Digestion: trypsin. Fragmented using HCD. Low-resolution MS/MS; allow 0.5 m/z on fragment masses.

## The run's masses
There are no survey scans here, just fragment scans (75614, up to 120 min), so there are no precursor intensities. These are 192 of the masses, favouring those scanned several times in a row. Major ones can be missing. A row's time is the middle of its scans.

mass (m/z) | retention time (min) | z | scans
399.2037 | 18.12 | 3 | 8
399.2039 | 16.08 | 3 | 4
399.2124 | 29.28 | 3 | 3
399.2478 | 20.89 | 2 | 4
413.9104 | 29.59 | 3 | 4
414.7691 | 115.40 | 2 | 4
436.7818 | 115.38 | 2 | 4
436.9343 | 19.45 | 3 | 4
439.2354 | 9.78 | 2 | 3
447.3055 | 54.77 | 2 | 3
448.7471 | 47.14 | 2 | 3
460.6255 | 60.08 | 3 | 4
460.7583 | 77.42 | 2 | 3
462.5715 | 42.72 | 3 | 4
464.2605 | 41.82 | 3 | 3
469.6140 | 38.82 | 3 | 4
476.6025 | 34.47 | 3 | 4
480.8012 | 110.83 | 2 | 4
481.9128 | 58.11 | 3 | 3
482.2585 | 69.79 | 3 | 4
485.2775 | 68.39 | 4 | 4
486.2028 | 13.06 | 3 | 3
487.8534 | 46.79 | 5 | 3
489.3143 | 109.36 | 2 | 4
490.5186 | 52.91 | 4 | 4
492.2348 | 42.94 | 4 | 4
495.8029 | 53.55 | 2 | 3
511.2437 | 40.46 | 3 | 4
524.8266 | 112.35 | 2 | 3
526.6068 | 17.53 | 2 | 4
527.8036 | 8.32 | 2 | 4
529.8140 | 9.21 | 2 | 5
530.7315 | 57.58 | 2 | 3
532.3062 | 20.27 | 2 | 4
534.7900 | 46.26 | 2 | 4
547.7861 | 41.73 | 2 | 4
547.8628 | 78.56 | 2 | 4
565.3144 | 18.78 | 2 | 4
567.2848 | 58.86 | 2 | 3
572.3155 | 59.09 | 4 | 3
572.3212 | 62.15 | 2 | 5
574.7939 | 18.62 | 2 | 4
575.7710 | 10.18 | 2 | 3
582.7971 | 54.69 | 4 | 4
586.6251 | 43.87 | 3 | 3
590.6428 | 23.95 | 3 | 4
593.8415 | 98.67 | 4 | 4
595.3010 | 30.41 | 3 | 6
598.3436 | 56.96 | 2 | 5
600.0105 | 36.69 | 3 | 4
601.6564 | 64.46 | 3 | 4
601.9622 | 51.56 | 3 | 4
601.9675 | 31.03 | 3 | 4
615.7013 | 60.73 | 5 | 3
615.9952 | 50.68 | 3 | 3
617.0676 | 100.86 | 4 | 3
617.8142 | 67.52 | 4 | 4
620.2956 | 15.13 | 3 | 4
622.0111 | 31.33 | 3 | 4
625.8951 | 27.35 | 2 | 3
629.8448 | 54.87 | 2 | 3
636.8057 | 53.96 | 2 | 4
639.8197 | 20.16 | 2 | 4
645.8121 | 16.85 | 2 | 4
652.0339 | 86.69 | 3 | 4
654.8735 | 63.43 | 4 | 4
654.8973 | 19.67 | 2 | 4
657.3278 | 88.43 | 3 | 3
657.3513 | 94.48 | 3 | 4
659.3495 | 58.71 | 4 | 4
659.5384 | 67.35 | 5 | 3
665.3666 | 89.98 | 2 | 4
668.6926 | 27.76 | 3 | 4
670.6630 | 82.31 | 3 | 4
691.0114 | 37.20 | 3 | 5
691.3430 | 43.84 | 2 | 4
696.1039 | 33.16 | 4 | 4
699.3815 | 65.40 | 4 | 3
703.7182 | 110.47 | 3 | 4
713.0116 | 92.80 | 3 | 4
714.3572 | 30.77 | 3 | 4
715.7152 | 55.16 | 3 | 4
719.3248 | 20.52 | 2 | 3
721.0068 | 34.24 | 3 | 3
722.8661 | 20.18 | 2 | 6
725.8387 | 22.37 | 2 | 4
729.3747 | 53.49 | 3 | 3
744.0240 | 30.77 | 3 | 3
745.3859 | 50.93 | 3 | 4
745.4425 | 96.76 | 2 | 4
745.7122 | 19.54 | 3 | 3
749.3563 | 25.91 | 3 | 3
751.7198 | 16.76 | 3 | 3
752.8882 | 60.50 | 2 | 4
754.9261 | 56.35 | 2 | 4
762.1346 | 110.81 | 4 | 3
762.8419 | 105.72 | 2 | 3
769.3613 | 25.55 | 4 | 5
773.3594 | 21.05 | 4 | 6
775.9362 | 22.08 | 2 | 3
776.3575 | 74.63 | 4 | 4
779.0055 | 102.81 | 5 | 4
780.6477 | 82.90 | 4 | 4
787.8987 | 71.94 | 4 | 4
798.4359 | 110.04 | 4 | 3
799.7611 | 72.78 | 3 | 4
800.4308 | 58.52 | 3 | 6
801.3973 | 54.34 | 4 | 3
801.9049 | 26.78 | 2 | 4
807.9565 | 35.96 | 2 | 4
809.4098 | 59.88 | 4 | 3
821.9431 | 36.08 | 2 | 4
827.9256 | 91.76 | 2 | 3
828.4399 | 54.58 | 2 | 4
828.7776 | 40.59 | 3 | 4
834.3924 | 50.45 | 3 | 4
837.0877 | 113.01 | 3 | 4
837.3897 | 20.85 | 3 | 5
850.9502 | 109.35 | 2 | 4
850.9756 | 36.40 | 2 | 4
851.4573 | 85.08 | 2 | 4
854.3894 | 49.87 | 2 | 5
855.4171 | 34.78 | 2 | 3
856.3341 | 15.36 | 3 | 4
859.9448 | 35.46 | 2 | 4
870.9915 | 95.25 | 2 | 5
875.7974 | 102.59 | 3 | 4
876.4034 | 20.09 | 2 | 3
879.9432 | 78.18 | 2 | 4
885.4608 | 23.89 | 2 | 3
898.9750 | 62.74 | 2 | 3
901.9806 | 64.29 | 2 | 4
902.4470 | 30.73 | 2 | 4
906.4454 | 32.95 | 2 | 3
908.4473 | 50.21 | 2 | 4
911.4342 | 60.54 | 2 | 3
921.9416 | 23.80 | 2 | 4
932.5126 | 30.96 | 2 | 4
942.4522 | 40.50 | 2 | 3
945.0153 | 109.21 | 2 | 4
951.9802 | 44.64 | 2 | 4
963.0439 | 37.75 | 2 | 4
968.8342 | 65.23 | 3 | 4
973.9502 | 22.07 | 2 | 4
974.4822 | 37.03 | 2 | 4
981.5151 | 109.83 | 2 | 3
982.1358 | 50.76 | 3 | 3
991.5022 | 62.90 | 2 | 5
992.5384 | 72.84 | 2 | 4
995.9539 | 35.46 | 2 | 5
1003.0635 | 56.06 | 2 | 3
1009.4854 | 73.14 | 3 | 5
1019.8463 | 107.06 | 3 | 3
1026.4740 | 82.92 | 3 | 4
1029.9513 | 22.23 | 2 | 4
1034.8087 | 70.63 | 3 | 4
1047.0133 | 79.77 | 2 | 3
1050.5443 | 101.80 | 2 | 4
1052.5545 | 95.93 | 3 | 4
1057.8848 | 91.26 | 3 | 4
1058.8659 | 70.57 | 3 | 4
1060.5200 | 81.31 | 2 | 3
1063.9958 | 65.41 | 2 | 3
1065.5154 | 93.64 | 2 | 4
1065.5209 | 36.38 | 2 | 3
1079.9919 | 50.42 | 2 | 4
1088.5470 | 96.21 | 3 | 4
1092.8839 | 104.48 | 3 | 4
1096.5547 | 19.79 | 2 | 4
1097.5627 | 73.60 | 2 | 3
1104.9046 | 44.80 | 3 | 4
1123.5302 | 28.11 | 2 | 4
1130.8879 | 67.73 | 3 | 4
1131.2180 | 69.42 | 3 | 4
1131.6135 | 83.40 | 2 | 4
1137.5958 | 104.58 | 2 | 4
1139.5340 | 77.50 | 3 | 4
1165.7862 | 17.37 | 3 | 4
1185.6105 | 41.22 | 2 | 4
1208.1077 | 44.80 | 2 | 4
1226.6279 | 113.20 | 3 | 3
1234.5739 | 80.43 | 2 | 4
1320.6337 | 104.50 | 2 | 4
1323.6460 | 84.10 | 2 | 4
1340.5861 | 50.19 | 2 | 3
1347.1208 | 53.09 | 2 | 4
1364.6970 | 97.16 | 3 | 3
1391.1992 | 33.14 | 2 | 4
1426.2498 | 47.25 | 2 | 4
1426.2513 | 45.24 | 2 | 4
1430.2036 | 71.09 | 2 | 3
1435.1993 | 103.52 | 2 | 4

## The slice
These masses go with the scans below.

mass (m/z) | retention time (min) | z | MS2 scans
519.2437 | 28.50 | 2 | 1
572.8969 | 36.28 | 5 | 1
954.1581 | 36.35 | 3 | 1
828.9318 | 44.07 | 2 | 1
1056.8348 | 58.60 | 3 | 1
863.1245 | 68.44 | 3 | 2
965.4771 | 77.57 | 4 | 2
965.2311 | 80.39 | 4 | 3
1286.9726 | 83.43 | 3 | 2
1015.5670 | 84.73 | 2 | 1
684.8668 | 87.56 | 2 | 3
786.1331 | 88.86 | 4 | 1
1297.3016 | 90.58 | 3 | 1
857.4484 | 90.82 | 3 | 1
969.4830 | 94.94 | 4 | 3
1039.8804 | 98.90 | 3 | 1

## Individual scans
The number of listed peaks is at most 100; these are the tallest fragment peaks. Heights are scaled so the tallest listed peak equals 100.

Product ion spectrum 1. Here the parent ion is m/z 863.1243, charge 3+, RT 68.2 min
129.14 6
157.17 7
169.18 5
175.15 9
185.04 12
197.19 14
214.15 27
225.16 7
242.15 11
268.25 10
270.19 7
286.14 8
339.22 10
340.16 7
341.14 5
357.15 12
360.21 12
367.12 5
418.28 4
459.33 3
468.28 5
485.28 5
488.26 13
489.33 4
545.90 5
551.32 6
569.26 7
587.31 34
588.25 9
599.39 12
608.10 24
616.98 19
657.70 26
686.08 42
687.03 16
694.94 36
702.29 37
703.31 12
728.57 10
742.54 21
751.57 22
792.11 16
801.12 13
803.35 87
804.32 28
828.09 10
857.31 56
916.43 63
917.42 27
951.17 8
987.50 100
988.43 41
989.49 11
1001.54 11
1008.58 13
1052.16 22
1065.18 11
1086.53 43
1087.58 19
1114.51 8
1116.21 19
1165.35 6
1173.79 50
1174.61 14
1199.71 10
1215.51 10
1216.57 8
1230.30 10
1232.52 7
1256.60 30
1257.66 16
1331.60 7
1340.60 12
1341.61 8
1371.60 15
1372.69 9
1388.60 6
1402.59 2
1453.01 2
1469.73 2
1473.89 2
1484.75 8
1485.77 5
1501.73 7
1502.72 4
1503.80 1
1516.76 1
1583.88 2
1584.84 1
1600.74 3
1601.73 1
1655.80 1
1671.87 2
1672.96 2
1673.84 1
Putative peptide: QLDQTTQRFNVGLVAITDVQNAR
Conf.: 99%
Fragment ions:
- 175.15: y1
- 214.15: a2
- 225.16: b2-NH3
- 242.15: b2
- 357.15: b3
- 360.21: y3
- 468.28: b4-NH3
- 485.28: b4
- 488.26: y4
- 489.33: y4 isotope
- 587.31: y5
- 588.25: y5 isotope
- 616.98: b10²⁺
- 686.08: b12-H2O²⁺
- 694.94: b12²⁺
- 702.29: y6
- 703.31: y6 isotope
- 742.54: b13-H2O²⁺
- 751.57: b13²⁺
- 792.11: b14-H2O²⁺
- 801.12: b14²⁺
- 803.35: y7
- 804.32: y7 isotope
- 857.31: p-H2O³⁺
- 916.43: y8
- 917.42: y8 isotope
- 951.17: y17²⁺
- 987.50: y9
- 988.43: y9 isotope
- 1052.16: y19²⁺
- 1086.53: y10
- 1087.58: y10 isotope
- 1114.51: b20²⁺
- 1116.21: y20²⁺
- 1173.79: y21²⁺
- 1199.71: y11
- 1215.51: b10-NH3
- 1216.57: b10-NH3 isotope
- 1230.30: y22²⁺
- 1232.52: b10
- 1256.60: y12
- 1257.66: y12 isotope
- 1331.60: b11
- 1371.60: b12-NH3
- 1372.69: b12-NH3 isotope
- 1388.60: b12
- 1469.73: y14
- 1501.73: b13
- 1502.72: b13 isotope
- 1600.74: b14
- 1601.73: b14 isotope
- 1671.87: b15
- 1672.96: b15 isotope

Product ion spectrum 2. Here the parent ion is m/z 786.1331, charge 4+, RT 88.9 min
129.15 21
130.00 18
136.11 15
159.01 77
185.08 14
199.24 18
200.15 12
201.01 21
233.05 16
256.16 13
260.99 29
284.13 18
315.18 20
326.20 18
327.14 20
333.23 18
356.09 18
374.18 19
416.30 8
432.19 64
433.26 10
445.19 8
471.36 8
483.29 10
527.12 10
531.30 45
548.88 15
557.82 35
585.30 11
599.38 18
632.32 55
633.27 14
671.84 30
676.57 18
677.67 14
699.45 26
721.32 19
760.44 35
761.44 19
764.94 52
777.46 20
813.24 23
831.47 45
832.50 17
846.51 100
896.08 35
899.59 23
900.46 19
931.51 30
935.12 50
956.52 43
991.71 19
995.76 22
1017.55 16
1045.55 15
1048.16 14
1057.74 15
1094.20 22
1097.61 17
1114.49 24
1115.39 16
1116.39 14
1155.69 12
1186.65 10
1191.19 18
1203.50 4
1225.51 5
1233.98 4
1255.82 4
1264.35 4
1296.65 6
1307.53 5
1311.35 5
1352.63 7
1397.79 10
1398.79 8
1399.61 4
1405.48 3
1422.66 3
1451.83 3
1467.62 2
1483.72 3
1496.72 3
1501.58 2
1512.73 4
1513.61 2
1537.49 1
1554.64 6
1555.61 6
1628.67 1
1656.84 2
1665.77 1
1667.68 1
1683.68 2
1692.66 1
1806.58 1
Putative peptide: GTWQSGFFDHGSFKEIMAPWAQTVVTGR at M+1
Conf.: 99%
Fragment ions:
- 315.18: y3-H2O
- 327.14: b3-H2O
- 333.23: y3
- 416.30: y8²⁺
- 432.19: y4
- 433.26: y4 isotope
- 445.19: a4
- 531.30: y5
- 557.82: y10²⁺
- 632.32: y6
- 633.27: y6 isotope
- 676.57: b18³⁺
- 760.44: y7
- 761.44: y7 isotope
- 831.47: y8
- 832.50: y8 isotope
- 1017.55: y9
- 1097.61: y10-NH3
- 1114.49: y10
- 1115.39: y10 isotope
- 1155.69: b20²⁺
- 1191.19: b21²⁺
- 1203.50: b11-NH3
- 1296.65: b23-H2O²⁺
- 1307.53: b12
- 1483.72: b27²⁺
- 1554.64: a14

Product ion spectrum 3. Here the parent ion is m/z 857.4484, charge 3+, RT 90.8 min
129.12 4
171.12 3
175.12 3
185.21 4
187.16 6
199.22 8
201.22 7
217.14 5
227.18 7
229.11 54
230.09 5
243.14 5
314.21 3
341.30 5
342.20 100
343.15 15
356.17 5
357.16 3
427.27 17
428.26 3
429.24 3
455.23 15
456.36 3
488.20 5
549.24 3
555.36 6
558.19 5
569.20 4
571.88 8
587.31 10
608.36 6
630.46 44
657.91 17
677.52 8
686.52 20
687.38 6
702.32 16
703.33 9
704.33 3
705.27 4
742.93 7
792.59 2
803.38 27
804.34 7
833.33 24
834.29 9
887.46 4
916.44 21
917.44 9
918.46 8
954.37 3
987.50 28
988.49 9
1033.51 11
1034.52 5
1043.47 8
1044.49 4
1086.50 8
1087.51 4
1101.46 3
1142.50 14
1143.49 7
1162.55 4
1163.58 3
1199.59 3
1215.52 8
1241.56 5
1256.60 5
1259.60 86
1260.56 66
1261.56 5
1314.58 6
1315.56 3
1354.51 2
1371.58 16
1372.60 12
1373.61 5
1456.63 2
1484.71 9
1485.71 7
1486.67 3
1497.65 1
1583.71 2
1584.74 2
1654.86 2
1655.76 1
Relative to scan 1, this peptide measures about 17.03 Da lighter. Recurring here: scan 1's y5, y6, y7, y8, y9, y10, y11 and y12. Shifted by that mass, divided by the ion's charge: scan 1's b10 to 1215.52, b10²⁺ to 608.36, b11 to 1314.58, b12 to 1371.58, b12²⁺ to 686.52.
Putative peptide: (pyro)-QLDQTTQRFNVGLVAITDVQNAR
Conf.: 99%
Fragment ions:
- 175.12: y1
- 229.11: y2-NH3
- 342.20: y3-H2O
- 488.20: y4
- 569.20: b5
- 587.31: y5
- 608.36: b10²⁺
- 657.91: b11²⁺
- 677.52: b12-H2O²⁺
- 686.52: b12²⁺
- 702.32: y6
- 703.33: y6 isotope
- 742.93: b13²⁺
- 792.59: b14²⁺
- 803.38: y7
- 804.34: y7 isotope
- 916.44: y8
- 917.44: y8 isotope
- 954.37: b8
- 987.50: y9
- 988.49: y9 isotope
- 1033.51: b19-NH3²⁺ or b19-H2O²⁺
- 1043.47: y19-NH3²⁺ or y19-H2O²⁺
- 1086.50: y10
- 1087.51: y10 isotope
- 1101.46: b9
- 1199.59: y11
- 1215.52: b10
- 1256.60: y12
- 1314.58: b11
- 1315.56: b11 isotope
- 1371.58: b12
- 1372.60: b12 isotope
- 1484.71: b13
- 1485.71: b13 isotope
- 1583.71: b14
- 1584.74: b14 isotope
- 1654.86: b15
- 1655.76: b15 isotope

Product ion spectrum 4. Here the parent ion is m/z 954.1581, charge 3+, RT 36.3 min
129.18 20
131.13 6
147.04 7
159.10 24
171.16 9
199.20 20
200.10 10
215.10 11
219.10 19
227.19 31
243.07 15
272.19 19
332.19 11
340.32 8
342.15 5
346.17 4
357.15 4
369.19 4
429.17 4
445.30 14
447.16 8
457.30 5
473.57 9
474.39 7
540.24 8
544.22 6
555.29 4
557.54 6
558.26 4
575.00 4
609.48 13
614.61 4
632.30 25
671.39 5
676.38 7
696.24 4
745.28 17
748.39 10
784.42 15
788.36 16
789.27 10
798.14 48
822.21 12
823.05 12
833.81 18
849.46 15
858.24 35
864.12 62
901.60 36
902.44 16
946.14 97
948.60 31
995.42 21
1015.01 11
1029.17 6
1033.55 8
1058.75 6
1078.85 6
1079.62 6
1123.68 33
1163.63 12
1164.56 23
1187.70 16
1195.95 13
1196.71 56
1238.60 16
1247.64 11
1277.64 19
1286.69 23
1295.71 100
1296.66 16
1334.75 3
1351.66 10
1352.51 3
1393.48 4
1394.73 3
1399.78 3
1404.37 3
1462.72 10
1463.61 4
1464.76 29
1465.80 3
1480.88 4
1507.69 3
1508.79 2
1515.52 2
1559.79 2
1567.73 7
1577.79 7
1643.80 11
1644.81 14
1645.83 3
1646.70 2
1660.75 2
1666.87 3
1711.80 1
Putative peptide: SALPTPHEIRN(deam)HLDDYVIGQEQAKK
Conf.: 60%
Other contenders: SALPTPHEIR(cit)NHLDDYVIGQEQAKK - 35%
The peaks do not settle the modification site.
Fragment ions, assuming the first:
- 129.18: y1-H2O
- 131.13: a2
- 147.04: y1
- 159.10: b2
- 272.19: b3
- 346.17: y3
- 369.19: b4
- 457.30: y4-NH3
- 609.48: b11²⁺
- 676.38: a7
- 788.36: y7
- 798.14: y20³⁺
- 822.21: y14²⁺
- 849.46: b15²⁺
- 864.12: y22³⁺
- 901.60: y8
- 902.44: y8 isotope
- 948.60: p-H2O³⁺
- 1015.01: y17²⁺
- 1163.63: y10
- 1195.95: y20²⁺
- 1351.66: y23²⁺
- 1643.80: y14
- 1644.81: y14 isotope

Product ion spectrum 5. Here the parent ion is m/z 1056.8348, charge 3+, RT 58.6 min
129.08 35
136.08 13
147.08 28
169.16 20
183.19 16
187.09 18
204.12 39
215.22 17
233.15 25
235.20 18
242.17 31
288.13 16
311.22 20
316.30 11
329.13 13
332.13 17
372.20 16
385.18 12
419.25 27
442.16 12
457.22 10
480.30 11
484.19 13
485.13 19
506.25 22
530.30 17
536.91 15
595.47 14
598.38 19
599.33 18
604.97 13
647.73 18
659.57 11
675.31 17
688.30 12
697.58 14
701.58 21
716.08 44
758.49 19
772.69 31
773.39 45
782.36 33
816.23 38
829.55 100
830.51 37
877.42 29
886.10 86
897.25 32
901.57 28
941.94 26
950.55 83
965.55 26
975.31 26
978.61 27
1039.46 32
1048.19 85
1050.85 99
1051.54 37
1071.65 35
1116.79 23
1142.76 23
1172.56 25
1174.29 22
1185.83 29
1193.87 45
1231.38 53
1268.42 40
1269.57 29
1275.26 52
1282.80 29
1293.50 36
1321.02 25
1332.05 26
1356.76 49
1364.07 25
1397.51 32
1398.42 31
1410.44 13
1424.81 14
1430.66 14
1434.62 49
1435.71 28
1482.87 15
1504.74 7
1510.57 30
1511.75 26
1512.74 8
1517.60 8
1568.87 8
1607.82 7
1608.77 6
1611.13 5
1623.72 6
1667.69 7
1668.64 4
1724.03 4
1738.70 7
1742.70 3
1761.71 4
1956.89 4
Putative peptide: MRLEKEIETYHNLLEGGQEDFESSGAGK at M+1
Conf.: 75%
Other contenders: MRLEKEIETYHNLLEGGQ(deam)EDFESSGAGK - 5%; MRLEKEIETYHN(deam)LLEGGQEDFESSGAGK - 5%
Fragment ions, assuming the first:
- 129.08: y1-H2O
- 136.08: imm(Y)
- 147.08: y1
- 187.09: y2-NH3
- 204.12: y2
- 288.13: b2
- 332.13: y4
- 419.25: y5
- 506.25: y6
- 530.30: b4
- 716.08: b11²⁺
- 772.69: b12²⁺
- 782.36: y8
- 829.55: b13²⁺
- 877.42: b14-NH3²⁺ or b14-H2O²⁺
- 886.10: b14²⁺
- 897.25: y9
- 941.94: b15-NH3²⁺ or b15-H2O²⁺
- 950.55: b15²⁺
- 1050.85: p-H2O³⁺
- 1071.65: b18²⁺
- 1193.87: b20²⁺
- 1268.42: y13
- 1269.57: y13 isotope
- 1293.50: b10
- 1332.05: b22²⁺
- 1397.51: y14
- 1398.42: y14 isotope
- 1430.66: b11
- 1482.87: b26²⁺
- 1510.57: y15
- 1511.75: y15 isotope
- 1623.72: y16
- 1956.89: b16

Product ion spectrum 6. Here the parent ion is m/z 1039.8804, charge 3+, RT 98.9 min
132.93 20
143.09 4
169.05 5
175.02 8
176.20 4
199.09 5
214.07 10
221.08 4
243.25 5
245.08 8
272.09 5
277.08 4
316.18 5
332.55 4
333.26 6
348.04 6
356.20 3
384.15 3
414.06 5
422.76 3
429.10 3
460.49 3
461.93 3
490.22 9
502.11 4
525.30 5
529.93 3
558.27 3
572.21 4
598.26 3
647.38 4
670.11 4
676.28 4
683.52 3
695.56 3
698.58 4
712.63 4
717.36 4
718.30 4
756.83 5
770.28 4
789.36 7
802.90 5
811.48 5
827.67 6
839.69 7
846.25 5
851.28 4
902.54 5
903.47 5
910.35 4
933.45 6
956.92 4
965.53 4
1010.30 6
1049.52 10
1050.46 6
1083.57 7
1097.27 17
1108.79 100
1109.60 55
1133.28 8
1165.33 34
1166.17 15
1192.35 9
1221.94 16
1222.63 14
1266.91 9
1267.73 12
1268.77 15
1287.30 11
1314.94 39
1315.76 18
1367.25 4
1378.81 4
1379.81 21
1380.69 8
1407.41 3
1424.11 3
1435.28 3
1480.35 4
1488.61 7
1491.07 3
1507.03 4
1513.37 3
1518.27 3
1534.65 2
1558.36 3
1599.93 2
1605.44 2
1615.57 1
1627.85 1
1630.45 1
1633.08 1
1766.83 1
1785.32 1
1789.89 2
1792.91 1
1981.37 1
Putative peptide: AAAFEGELIPASQ(deam)IDRLATLPTYEEAIAR
Conf.: 55%
Fragment ions:
- 143.09: b2
- 175.02: y1
- 214.07: b3
- 490.22: b5
- 525.30: y9²⁺
- 676.28: b7
- 789.36: b8
- 902.54: b9
- 1049.52: y9
- 1050.46: y9 isotope
- 1083.57: b21²⁺
- 1108.79: y20²⁺
- 1165.33: y21²⁺
- 1221.94: y22²⁺
- 1314.94: y24²⁺

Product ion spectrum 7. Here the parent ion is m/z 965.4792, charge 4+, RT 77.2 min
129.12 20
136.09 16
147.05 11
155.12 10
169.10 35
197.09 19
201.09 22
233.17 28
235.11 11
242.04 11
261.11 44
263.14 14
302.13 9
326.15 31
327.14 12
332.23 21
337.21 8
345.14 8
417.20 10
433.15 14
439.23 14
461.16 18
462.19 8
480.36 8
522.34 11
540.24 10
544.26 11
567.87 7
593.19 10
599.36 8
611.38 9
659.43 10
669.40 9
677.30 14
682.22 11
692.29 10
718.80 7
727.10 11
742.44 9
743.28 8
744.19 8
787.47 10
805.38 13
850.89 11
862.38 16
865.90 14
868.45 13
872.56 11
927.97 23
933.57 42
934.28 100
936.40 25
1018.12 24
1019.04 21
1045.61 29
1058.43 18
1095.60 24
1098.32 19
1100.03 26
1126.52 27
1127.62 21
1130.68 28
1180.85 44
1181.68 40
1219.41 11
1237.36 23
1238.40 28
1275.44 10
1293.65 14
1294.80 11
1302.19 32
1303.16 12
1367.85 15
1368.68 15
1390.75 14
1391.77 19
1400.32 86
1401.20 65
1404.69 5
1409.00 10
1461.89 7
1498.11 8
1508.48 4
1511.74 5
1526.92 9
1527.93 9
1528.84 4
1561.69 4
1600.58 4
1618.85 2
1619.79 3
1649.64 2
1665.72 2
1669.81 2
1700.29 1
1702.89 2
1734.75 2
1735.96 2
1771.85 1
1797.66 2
Putative peptide: FLAETDQGPVPVEITAVEDDHVVVDGNHMLAGQNLK at M+1
Conf.: 55%
Other contenders: FLAETDQGPVPVEITAVEDDHVVVDGNHMLAGQN(deam)LK - 10%; FLAETDQGPVPVEITAVEDDHVVVDGN(deam)HMLAGQNLK - 5%
Fragment ions, assuming the first:
- 129.12: y1-H2O
- 147.05: y1
- 233.17: a2
- 261.11: b2
- 332.23: b3
- 461.16: b4
- 480.36: b9²⁺
- 544.26: b5-H2O
- 677.30: b6
- 805.38: b7
- 862.38: b8
- 934.28: y26³⁺
- 1058.43: b10
- 1095.60: y20²⁺
- 1238.40: y23²⁺
- 1302.19: y24²⁺
- 1400.32: y26²⁺

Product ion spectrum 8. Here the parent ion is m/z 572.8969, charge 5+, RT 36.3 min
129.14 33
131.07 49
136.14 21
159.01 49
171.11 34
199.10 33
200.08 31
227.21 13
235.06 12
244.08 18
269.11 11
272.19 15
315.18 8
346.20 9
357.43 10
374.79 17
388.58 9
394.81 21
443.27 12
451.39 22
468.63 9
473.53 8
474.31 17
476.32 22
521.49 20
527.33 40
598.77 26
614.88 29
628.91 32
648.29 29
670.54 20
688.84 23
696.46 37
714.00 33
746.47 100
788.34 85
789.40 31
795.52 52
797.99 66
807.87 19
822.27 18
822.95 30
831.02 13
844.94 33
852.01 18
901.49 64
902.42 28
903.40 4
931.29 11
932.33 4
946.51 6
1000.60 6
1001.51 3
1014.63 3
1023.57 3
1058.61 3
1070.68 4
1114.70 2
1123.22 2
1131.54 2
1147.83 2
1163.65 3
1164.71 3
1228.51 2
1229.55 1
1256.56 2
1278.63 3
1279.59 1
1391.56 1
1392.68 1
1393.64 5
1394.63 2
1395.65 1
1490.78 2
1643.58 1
Putative peptide: SALPTPHEIR(cit)NHLDDYVIGQEQAKK
Conf.: 80%
Other contenders: SALPTPHEIRN(deam)HLDDYVIGQEQAKK - 15%
The peaks do not settle the modification site.
Fragment ions, assuming the first:
- 129.14: y1-H2O
- 131.07: a2
- 136.14: imm(Y)
- 159.01: b2
- 244.08: a3
- 272.19: b3
- 346.20: y3
- 394.81: y7²⁺
- 451.39: y8²⁺
- 473.53: b9²⁺
- 474.31: y4
- 688.84: y12-NH3²⁺ or y12-H2O²⁺
- 788.34: y7
- 789.40: y7 isotope
- 797.99: y20³⁺
- 822.27: y14²⁺
- 901.49: y8
- 902.42: y8 isotope
- 931.29: b16²⁺
- 946.51: b9
- 1000.60: y9
- 1001.51: y9 isotope
- 1014.63: y17²⁺
- 1147.83: y19²⁺
- 1163.65: y10
- 1278.63: y11
- 1279.59: y11 isotope
- 1393.64: y12
- 1394.63: y12 isotope

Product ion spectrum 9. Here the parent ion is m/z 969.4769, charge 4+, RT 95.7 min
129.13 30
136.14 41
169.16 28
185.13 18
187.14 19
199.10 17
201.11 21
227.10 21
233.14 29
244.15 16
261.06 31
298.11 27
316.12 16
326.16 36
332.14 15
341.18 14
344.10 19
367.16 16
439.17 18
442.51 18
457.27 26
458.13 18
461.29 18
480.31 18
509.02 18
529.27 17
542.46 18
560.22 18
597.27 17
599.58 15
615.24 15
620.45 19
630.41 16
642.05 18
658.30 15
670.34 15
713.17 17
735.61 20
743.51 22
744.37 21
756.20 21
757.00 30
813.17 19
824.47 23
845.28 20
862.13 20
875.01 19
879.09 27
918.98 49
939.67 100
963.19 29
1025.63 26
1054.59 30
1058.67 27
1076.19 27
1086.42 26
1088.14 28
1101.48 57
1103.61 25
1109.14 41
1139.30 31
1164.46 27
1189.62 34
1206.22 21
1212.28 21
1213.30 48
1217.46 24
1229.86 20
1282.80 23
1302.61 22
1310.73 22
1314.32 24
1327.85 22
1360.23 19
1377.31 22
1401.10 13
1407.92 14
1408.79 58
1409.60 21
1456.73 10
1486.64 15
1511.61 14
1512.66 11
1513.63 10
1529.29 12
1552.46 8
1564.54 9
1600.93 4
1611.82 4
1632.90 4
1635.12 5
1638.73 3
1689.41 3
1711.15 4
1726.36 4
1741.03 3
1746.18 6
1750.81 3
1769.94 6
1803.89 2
Putative peptide: FLAETDQGPVPVEITAVEDDHVVVDGNHM(ox)LAGQN(deam)LK
Conf.: 45%
Other contenders: FLAETDQGPVPVEITAVEDDHVVVDGNHM(ox)LAGQ(deam)NLK - 25%; FLAETDQGPVPVEITAVEDDHVVVDGN(deam)HM(ox)LAGQNLK - 20%
The peaks do not settle the modification site.
Fragment ions, assuming the first:
- 129.13: y1-H2O
- 233.14: a2
- 261.06: b2
- 332.14: b3
- 461.29: b4
- 560.22: y5
- 757.00: y14²⁺
- 845.28: b8-NH3
- 1054.59: y19²⁺
- 1058.67: b10
- 1139.30: y21²⁺ or y32³⁺
- 1189.62: y22²⁺
- 1408.79: y26²⁺
- 1611.82: y15

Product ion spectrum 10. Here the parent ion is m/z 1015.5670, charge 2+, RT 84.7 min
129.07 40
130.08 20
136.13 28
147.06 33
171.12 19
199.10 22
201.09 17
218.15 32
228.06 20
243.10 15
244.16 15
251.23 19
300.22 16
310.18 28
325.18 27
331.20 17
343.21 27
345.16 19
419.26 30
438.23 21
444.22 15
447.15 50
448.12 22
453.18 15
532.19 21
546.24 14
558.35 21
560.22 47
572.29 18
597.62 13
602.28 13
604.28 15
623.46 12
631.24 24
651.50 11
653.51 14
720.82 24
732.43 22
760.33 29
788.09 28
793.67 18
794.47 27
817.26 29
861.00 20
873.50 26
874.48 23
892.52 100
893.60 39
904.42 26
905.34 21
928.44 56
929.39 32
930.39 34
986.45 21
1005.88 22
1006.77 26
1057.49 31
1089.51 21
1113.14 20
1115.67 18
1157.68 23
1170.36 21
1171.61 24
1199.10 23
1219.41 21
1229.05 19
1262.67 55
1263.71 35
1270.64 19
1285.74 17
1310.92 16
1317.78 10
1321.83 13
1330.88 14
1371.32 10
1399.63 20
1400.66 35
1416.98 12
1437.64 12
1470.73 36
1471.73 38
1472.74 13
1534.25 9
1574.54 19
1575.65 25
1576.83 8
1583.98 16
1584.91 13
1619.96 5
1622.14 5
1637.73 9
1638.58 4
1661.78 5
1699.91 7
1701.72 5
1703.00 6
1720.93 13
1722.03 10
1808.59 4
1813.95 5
Putative peptide: ATHHIAEIIELTEQLIAK
Conf.: 75%
Other contenders: ATHHIAEIIEITEQLIAK - 25%
These differ only by I and L, which have the same mass.
Fragment ions, assuming the first:
- 129.07: y1-H2O
- 147.06: y1
- 201.09: y2-NH3
- 218.15: y2
- 310.18: b3
- 331.20: y3
- 419.26: a4
- 444.22: y4
- 447.15: b4
- 532.19: a5
- 558.35: b10²⁺
- 560.22: b5
- 572.29: y5
- 631.24: b6
- 732.43: a7
- 760.33: b7
- 861.00: y15²⁺
- 873.50: b8
- 986.45: b9
- 1006.77: p-H2O²⁺
- 1115.67: b10
- 1157.68: y10
- 1270.64: y11
- 1399.63: y12
- 1470.73: y13
- 1471.73: y13 isotope
- 1583.98: y14
- 1584.91: y14 isotope
- 1699.91: b15
- 1703.00: y15-H2O
- 1720.93: y15
- 1722.03: y15 isotope

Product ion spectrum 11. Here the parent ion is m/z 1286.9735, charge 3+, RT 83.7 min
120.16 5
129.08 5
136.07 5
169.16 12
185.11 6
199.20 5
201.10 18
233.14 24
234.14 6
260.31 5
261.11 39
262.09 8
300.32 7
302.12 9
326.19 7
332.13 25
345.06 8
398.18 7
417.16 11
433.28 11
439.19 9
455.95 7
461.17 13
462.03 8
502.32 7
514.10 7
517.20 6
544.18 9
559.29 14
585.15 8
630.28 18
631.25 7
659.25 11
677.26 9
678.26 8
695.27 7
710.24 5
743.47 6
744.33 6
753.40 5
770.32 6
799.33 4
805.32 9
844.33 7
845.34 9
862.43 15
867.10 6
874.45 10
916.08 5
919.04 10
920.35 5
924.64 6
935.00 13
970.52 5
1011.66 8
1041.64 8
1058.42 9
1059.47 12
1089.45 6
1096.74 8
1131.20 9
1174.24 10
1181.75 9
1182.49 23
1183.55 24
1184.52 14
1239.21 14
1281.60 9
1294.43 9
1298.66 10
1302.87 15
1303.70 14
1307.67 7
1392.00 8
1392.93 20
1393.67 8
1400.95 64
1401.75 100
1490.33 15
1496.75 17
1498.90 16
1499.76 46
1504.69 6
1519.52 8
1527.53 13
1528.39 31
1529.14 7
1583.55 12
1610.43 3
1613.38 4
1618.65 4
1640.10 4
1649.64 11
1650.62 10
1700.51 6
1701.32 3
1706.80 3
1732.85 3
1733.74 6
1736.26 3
Putative peptide: FLAETDQGPVPVEITAVEDDHVVVDGN(deam)HMLAGQNLK
Conf.: 80%
Other contenders: FLAETDQGPVPVEITAVEDDHVVVDGNHMLAGQNLK at M+1 - 5%
A deamidated peptide is hard to tell from a heavier isotope of the unmodified one.
Fragment ions, assuming the first:
- 129.08: y1-H2O
- 233.14: a2
- 260.31: y2
- 261.11: b2
- 332.13: b3
- 461.17: b4
- 502.32: y4
- 544.18: b5-H2O
- 559.29: y5
- 630.28: y6
- 631.25: y6 isotope
- 659.25: b6-H2O
- 677.26: b6
- 743.47: y7
- 805.32: b7
- 844.33: b8-H2O
- 845.34: b8-NH3
- 862.43: b8
- 867.10: y16²⁺
- 874.45: y8
- 924.64: y17²⁺
- 1058.42: b10
- 1182.49: y22²⁺ or b22²⁺
- 1183.55: y11
- 1184.52: y11 isotope
- 1298.66: y12
- 1400.95: y26²⁺
- 1490.33: y28-H2O²⁺
- 1496.75: y14 or b14
- 1527.53: y29²⁺
- 1649.64: y31²⁺
- 1732.85: y16

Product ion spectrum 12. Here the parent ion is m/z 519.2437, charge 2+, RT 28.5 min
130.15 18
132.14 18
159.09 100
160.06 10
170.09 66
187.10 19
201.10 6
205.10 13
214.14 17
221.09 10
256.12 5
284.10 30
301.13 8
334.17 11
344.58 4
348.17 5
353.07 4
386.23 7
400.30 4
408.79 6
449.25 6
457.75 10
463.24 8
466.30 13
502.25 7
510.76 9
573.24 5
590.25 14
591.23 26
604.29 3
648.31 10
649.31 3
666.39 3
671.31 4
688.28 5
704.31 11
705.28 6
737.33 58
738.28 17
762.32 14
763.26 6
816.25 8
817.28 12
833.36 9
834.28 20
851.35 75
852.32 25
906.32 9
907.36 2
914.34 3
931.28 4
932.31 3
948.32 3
Putative peptide: WNFRTQDA
Conf.: 99%
Fragment ions:
- 187.10: y2-H2O
- 205.10: y2
- 284.10: b2-NH3
- 301.13: b2
- 573.24: y5-NH3
- 590.25: y5
- 604.29: b4
- 688.28: b5-NH3
- 737.33: y6
- 738.28: y6 isotope
- 816.25: b6-NH3
- 833.36: b6
- 834.28: y7-NH3
- 851.35: y7
- 852.32: y7 isotope
- 931.28: b7-NH3
- 932.31: b7-NH3 isotope
- 948.32: b7

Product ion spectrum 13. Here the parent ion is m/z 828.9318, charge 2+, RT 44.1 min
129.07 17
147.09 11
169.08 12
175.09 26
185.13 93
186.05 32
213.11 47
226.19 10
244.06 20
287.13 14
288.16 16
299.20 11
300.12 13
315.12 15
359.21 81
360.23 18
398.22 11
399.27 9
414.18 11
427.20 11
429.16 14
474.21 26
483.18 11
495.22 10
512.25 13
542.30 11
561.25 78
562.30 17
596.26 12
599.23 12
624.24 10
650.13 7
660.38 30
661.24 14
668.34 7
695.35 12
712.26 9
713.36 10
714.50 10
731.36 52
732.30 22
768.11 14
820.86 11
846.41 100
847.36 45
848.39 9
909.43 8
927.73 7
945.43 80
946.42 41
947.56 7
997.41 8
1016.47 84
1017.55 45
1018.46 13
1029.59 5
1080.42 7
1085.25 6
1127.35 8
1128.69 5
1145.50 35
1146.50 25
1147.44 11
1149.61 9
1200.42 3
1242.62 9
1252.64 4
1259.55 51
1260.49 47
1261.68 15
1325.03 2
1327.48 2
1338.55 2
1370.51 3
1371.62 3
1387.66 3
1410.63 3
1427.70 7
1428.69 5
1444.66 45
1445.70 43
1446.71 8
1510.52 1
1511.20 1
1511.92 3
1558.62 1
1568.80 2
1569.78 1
Putative peptide: VIGQNEAVDAVSN(deam)AIR
Conf.: 98%
Fragment ions:
- 175.09: y1
- 185.13: a2
- 213.11: b2
- 288.16: y2
- 359.21: y3
- 360.23: y3 isotope
- 398.22: b4
- 474.21: y4
- 495.22: b5-NH3
- 512.25: b5
- 561.25: y5
- 562.30: y5 isotope
- 624.24: b6-NH3
- 660.38: y6
- 661.24: y6 isotope
- 695.35: b7-NH3
- 712.26: b7
- 713.36: y7-H2O
- 731.36: y7
- 732.30: y7 isotope
- 820.86: p-NH3²⁺
- 846.41: y8
- 847.36: y8 isotope
- 909.43: b9-NH3
- 945.43: y9
- 946.42: y9 isotope
- 997.41: b10
- 1016.47: y10
- 1017.55: y10 isotope
- 1145.50: y11
- 1146.50: y11 isotope
- 1242.62: y12-NH3
- 1259.55: y12
- 1260.49: y12 isotope
- 1370.51: y13-NH3
- 1371.62: y13-NH3 isotope
- 1387.66: y13
- 1427.70: y14-NH3
- 1428.69: y14-NH3 isotope
- 1444.66: y14
- 1445.70: y14 isotope

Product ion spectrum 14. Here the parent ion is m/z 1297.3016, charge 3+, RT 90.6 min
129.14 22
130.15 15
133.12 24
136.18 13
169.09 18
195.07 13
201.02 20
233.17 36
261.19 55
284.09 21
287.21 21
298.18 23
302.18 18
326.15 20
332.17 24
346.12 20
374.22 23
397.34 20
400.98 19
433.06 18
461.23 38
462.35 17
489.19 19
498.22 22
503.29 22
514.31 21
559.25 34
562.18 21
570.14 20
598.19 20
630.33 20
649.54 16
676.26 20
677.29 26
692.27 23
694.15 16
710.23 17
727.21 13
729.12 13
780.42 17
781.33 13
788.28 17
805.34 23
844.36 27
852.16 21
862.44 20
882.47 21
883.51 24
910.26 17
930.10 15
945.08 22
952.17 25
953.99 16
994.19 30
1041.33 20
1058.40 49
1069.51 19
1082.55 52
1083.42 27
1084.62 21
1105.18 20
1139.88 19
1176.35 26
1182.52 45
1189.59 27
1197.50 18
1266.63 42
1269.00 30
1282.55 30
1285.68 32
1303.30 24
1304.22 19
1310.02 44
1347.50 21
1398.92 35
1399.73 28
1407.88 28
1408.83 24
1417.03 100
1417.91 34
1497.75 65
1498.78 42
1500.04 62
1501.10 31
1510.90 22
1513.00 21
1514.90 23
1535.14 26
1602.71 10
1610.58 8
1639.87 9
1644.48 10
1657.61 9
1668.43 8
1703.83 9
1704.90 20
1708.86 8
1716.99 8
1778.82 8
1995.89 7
Putative peptide: FLAETDQGPVPVEITAVEDDH(ox)VVVDGNHM(ox)LAGQNLK
Conf.: 60%
Other contenders: FLAETDQGPVP(ox)VEITAVEDDHVVVDGNHM(ox)LAGQNLK - 20%; FLAETDQGPVPVEITAVEDDHVVVDGNH(ox)M(ox)LAGQNLK - 5%
The peaks do not settle the modification site.
Fragment ions, assuming the first:
- 129.14: y1-H2O
- 233.17: a2
- 261.19: b2
- 332.17: b3
- 374.22: y3
- 461.23: b4
- 514.31: y9²⁺
- 559.25: y5
- 562.18: b5
- 630.33: y6
- 677.29: b6
- 788.28: b7-NH3
- 805.34: b7
- 844.36: b8-H2O
- 862.44: b8
- 882.47: y16²⁺
- 945.08: y26³⁺
- 1058.40: b10
- 1197.50: y22²⁺
- 1417.03: y26²⁺
- 1514.90: y28²⁺
- 1610.58: y15

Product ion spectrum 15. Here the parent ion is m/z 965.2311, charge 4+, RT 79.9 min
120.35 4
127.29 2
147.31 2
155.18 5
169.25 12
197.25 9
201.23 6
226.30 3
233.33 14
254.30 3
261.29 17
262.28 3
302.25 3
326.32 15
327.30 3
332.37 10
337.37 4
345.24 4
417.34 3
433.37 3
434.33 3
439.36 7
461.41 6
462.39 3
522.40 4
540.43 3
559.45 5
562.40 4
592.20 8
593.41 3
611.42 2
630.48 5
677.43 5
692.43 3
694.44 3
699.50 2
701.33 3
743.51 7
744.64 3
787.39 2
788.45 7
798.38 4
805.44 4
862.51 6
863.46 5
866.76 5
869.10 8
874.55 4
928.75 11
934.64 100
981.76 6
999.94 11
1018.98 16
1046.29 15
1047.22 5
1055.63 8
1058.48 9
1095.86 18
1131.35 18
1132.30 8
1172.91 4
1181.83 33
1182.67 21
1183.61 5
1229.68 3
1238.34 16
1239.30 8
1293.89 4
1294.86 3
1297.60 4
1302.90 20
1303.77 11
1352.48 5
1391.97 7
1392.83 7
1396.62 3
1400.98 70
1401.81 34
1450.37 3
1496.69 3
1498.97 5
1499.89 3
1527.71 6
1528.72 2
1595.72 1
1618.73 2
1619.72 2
Putative peptide: FLAETDQGPVPVEITAVEDDHVVVDGNHMLAGQNLK
Conf.: 99%
Fragment ions:
- 147.31: y1
- 233.33: a2
- 261.29: b2
- 332.37: b3
- 461.41: b4
- 462.39: b4 isotope
- 559.45: y5
- 562.40: b5
- 630.48: y6
- 677.43: b6
- 743.51: y7
- 744.64: y7 isotope
- 787.39: b7-H2O
- 805.44: b7
- 862.51: b8
- 869.10: y24³⁺
- 874.55: y8
- 981.76: y18²⁺
- 999.94: y28³⁺
- 1018.98: y29³⁺
- 1046.29: y19²⁺
- 1058.48: b10
- 1095.86: y20²⁺
- 1131.35: y21²⁺
- 1181.83: y22²⁺
- 1238.34: y23²⁺ or b35³⁺
- 1297.60: y12
- 1302.90: y24²⁺
- 1352.48: y25²⁺
- 1400.98: y26²⁺
- 1450.37: y27²⁺
- 1498.97: y28²⁺

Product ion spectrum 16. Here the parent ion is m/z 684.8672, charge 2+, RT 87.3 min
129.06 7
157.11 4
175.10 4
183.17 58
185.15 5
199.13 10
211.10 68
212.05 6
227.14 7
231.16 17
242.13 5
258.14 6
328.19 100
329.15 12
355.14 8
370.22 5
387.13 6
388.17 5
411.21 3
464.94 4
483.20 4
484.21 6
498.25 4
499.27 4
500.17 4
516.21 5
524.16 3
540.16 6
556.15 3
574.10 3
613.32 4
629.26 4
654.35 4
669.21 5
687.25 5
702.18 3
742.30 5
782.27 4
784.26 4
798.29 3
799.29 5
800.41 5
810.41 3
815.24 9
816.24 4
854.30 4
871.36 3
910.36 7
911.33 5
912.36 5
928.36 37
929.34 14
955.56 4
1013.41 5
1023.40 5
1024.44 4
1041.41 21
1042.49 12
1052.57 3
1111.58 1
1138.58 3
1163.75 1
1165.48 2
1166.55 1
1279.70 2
Putative peptide: LLQEEEEGLPLV
Conf.: 99%
Fragment ions:
- 199.13: a2
- 227.14: b2
- 231.16: y2
- 328.19: y3
- 355.14: b3
- 484.21: b4
- 498.25: y5
- 613.32: b5
- 742.30: b6
- 854.30: b7-NH3
- 871.36: b7
- 910.36: b8-H2O
- 928.36: b8
- 929.34: b8 isotope
- 1023.40: b9-H2O
- 1041.41: b9
- 1042.49: b9 isotope
- 1138.58: b10

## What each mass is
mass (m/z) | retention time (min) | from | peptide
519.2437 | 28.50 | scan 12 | WNFRTQDA
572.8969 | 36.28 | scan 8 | SALPTPHEIR(cit)NHLDDYVIGQEQAKK (site uncertain)
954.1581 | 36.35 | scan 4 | SALPTPHEIRN(deam)HLDDYVIGQEQAKK (site uncertain)
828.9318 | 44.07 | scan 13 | VIGQNEAVDAVSN(deam)AIR
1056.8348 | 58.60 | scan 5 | MRLEKEIETYHNLLEGGQEDFESSGAGK at M+1 (modification uncertain)
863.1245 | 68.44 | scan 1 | QLDQTTQRFNVGLVAITDVQNAR
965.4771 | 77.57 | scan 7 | FLAETDQGPVPVEITAVEDDHVVVDGNHMLAGQNLK at M+1 (uncertain)
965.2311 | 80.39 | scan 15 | FLAETDQGPVPVEITAVEDDHVVVDGNHMLAGQNLK
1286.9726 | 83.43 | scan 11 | FLAETDQGPVPVEITAVEDDHVVVDGN(deam)HMLAGQNLK (uncertain)
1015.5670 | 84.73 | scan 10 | ATHHIAEIIELTEQLIAK (I or L uncertain)
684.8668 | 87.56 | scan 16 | LLQEEEEGLPLV
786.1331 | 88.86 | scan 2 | GTWQSGFFDHGSFKEIMAPWAQTVVTGR at M+1
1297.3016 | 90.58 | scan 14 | FLAETDQGPVPVEITAVEDDH(ox)VVVDGNHM(ox)LAGQNLK (site uncertain)
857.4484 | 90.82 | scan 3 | (pyro)-QLDQTTQRFNVGLVAITDVQNAR
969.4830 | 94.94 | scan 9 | FLAETDQGPVPVEITAVEDDHVVVDGNHM(ox)LAGQN(deam)LK (site uncertain)
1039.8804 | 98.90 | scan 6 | AAAFEGELIPASQ(deam)IDRLATLPTYEEAIAR (uncertain)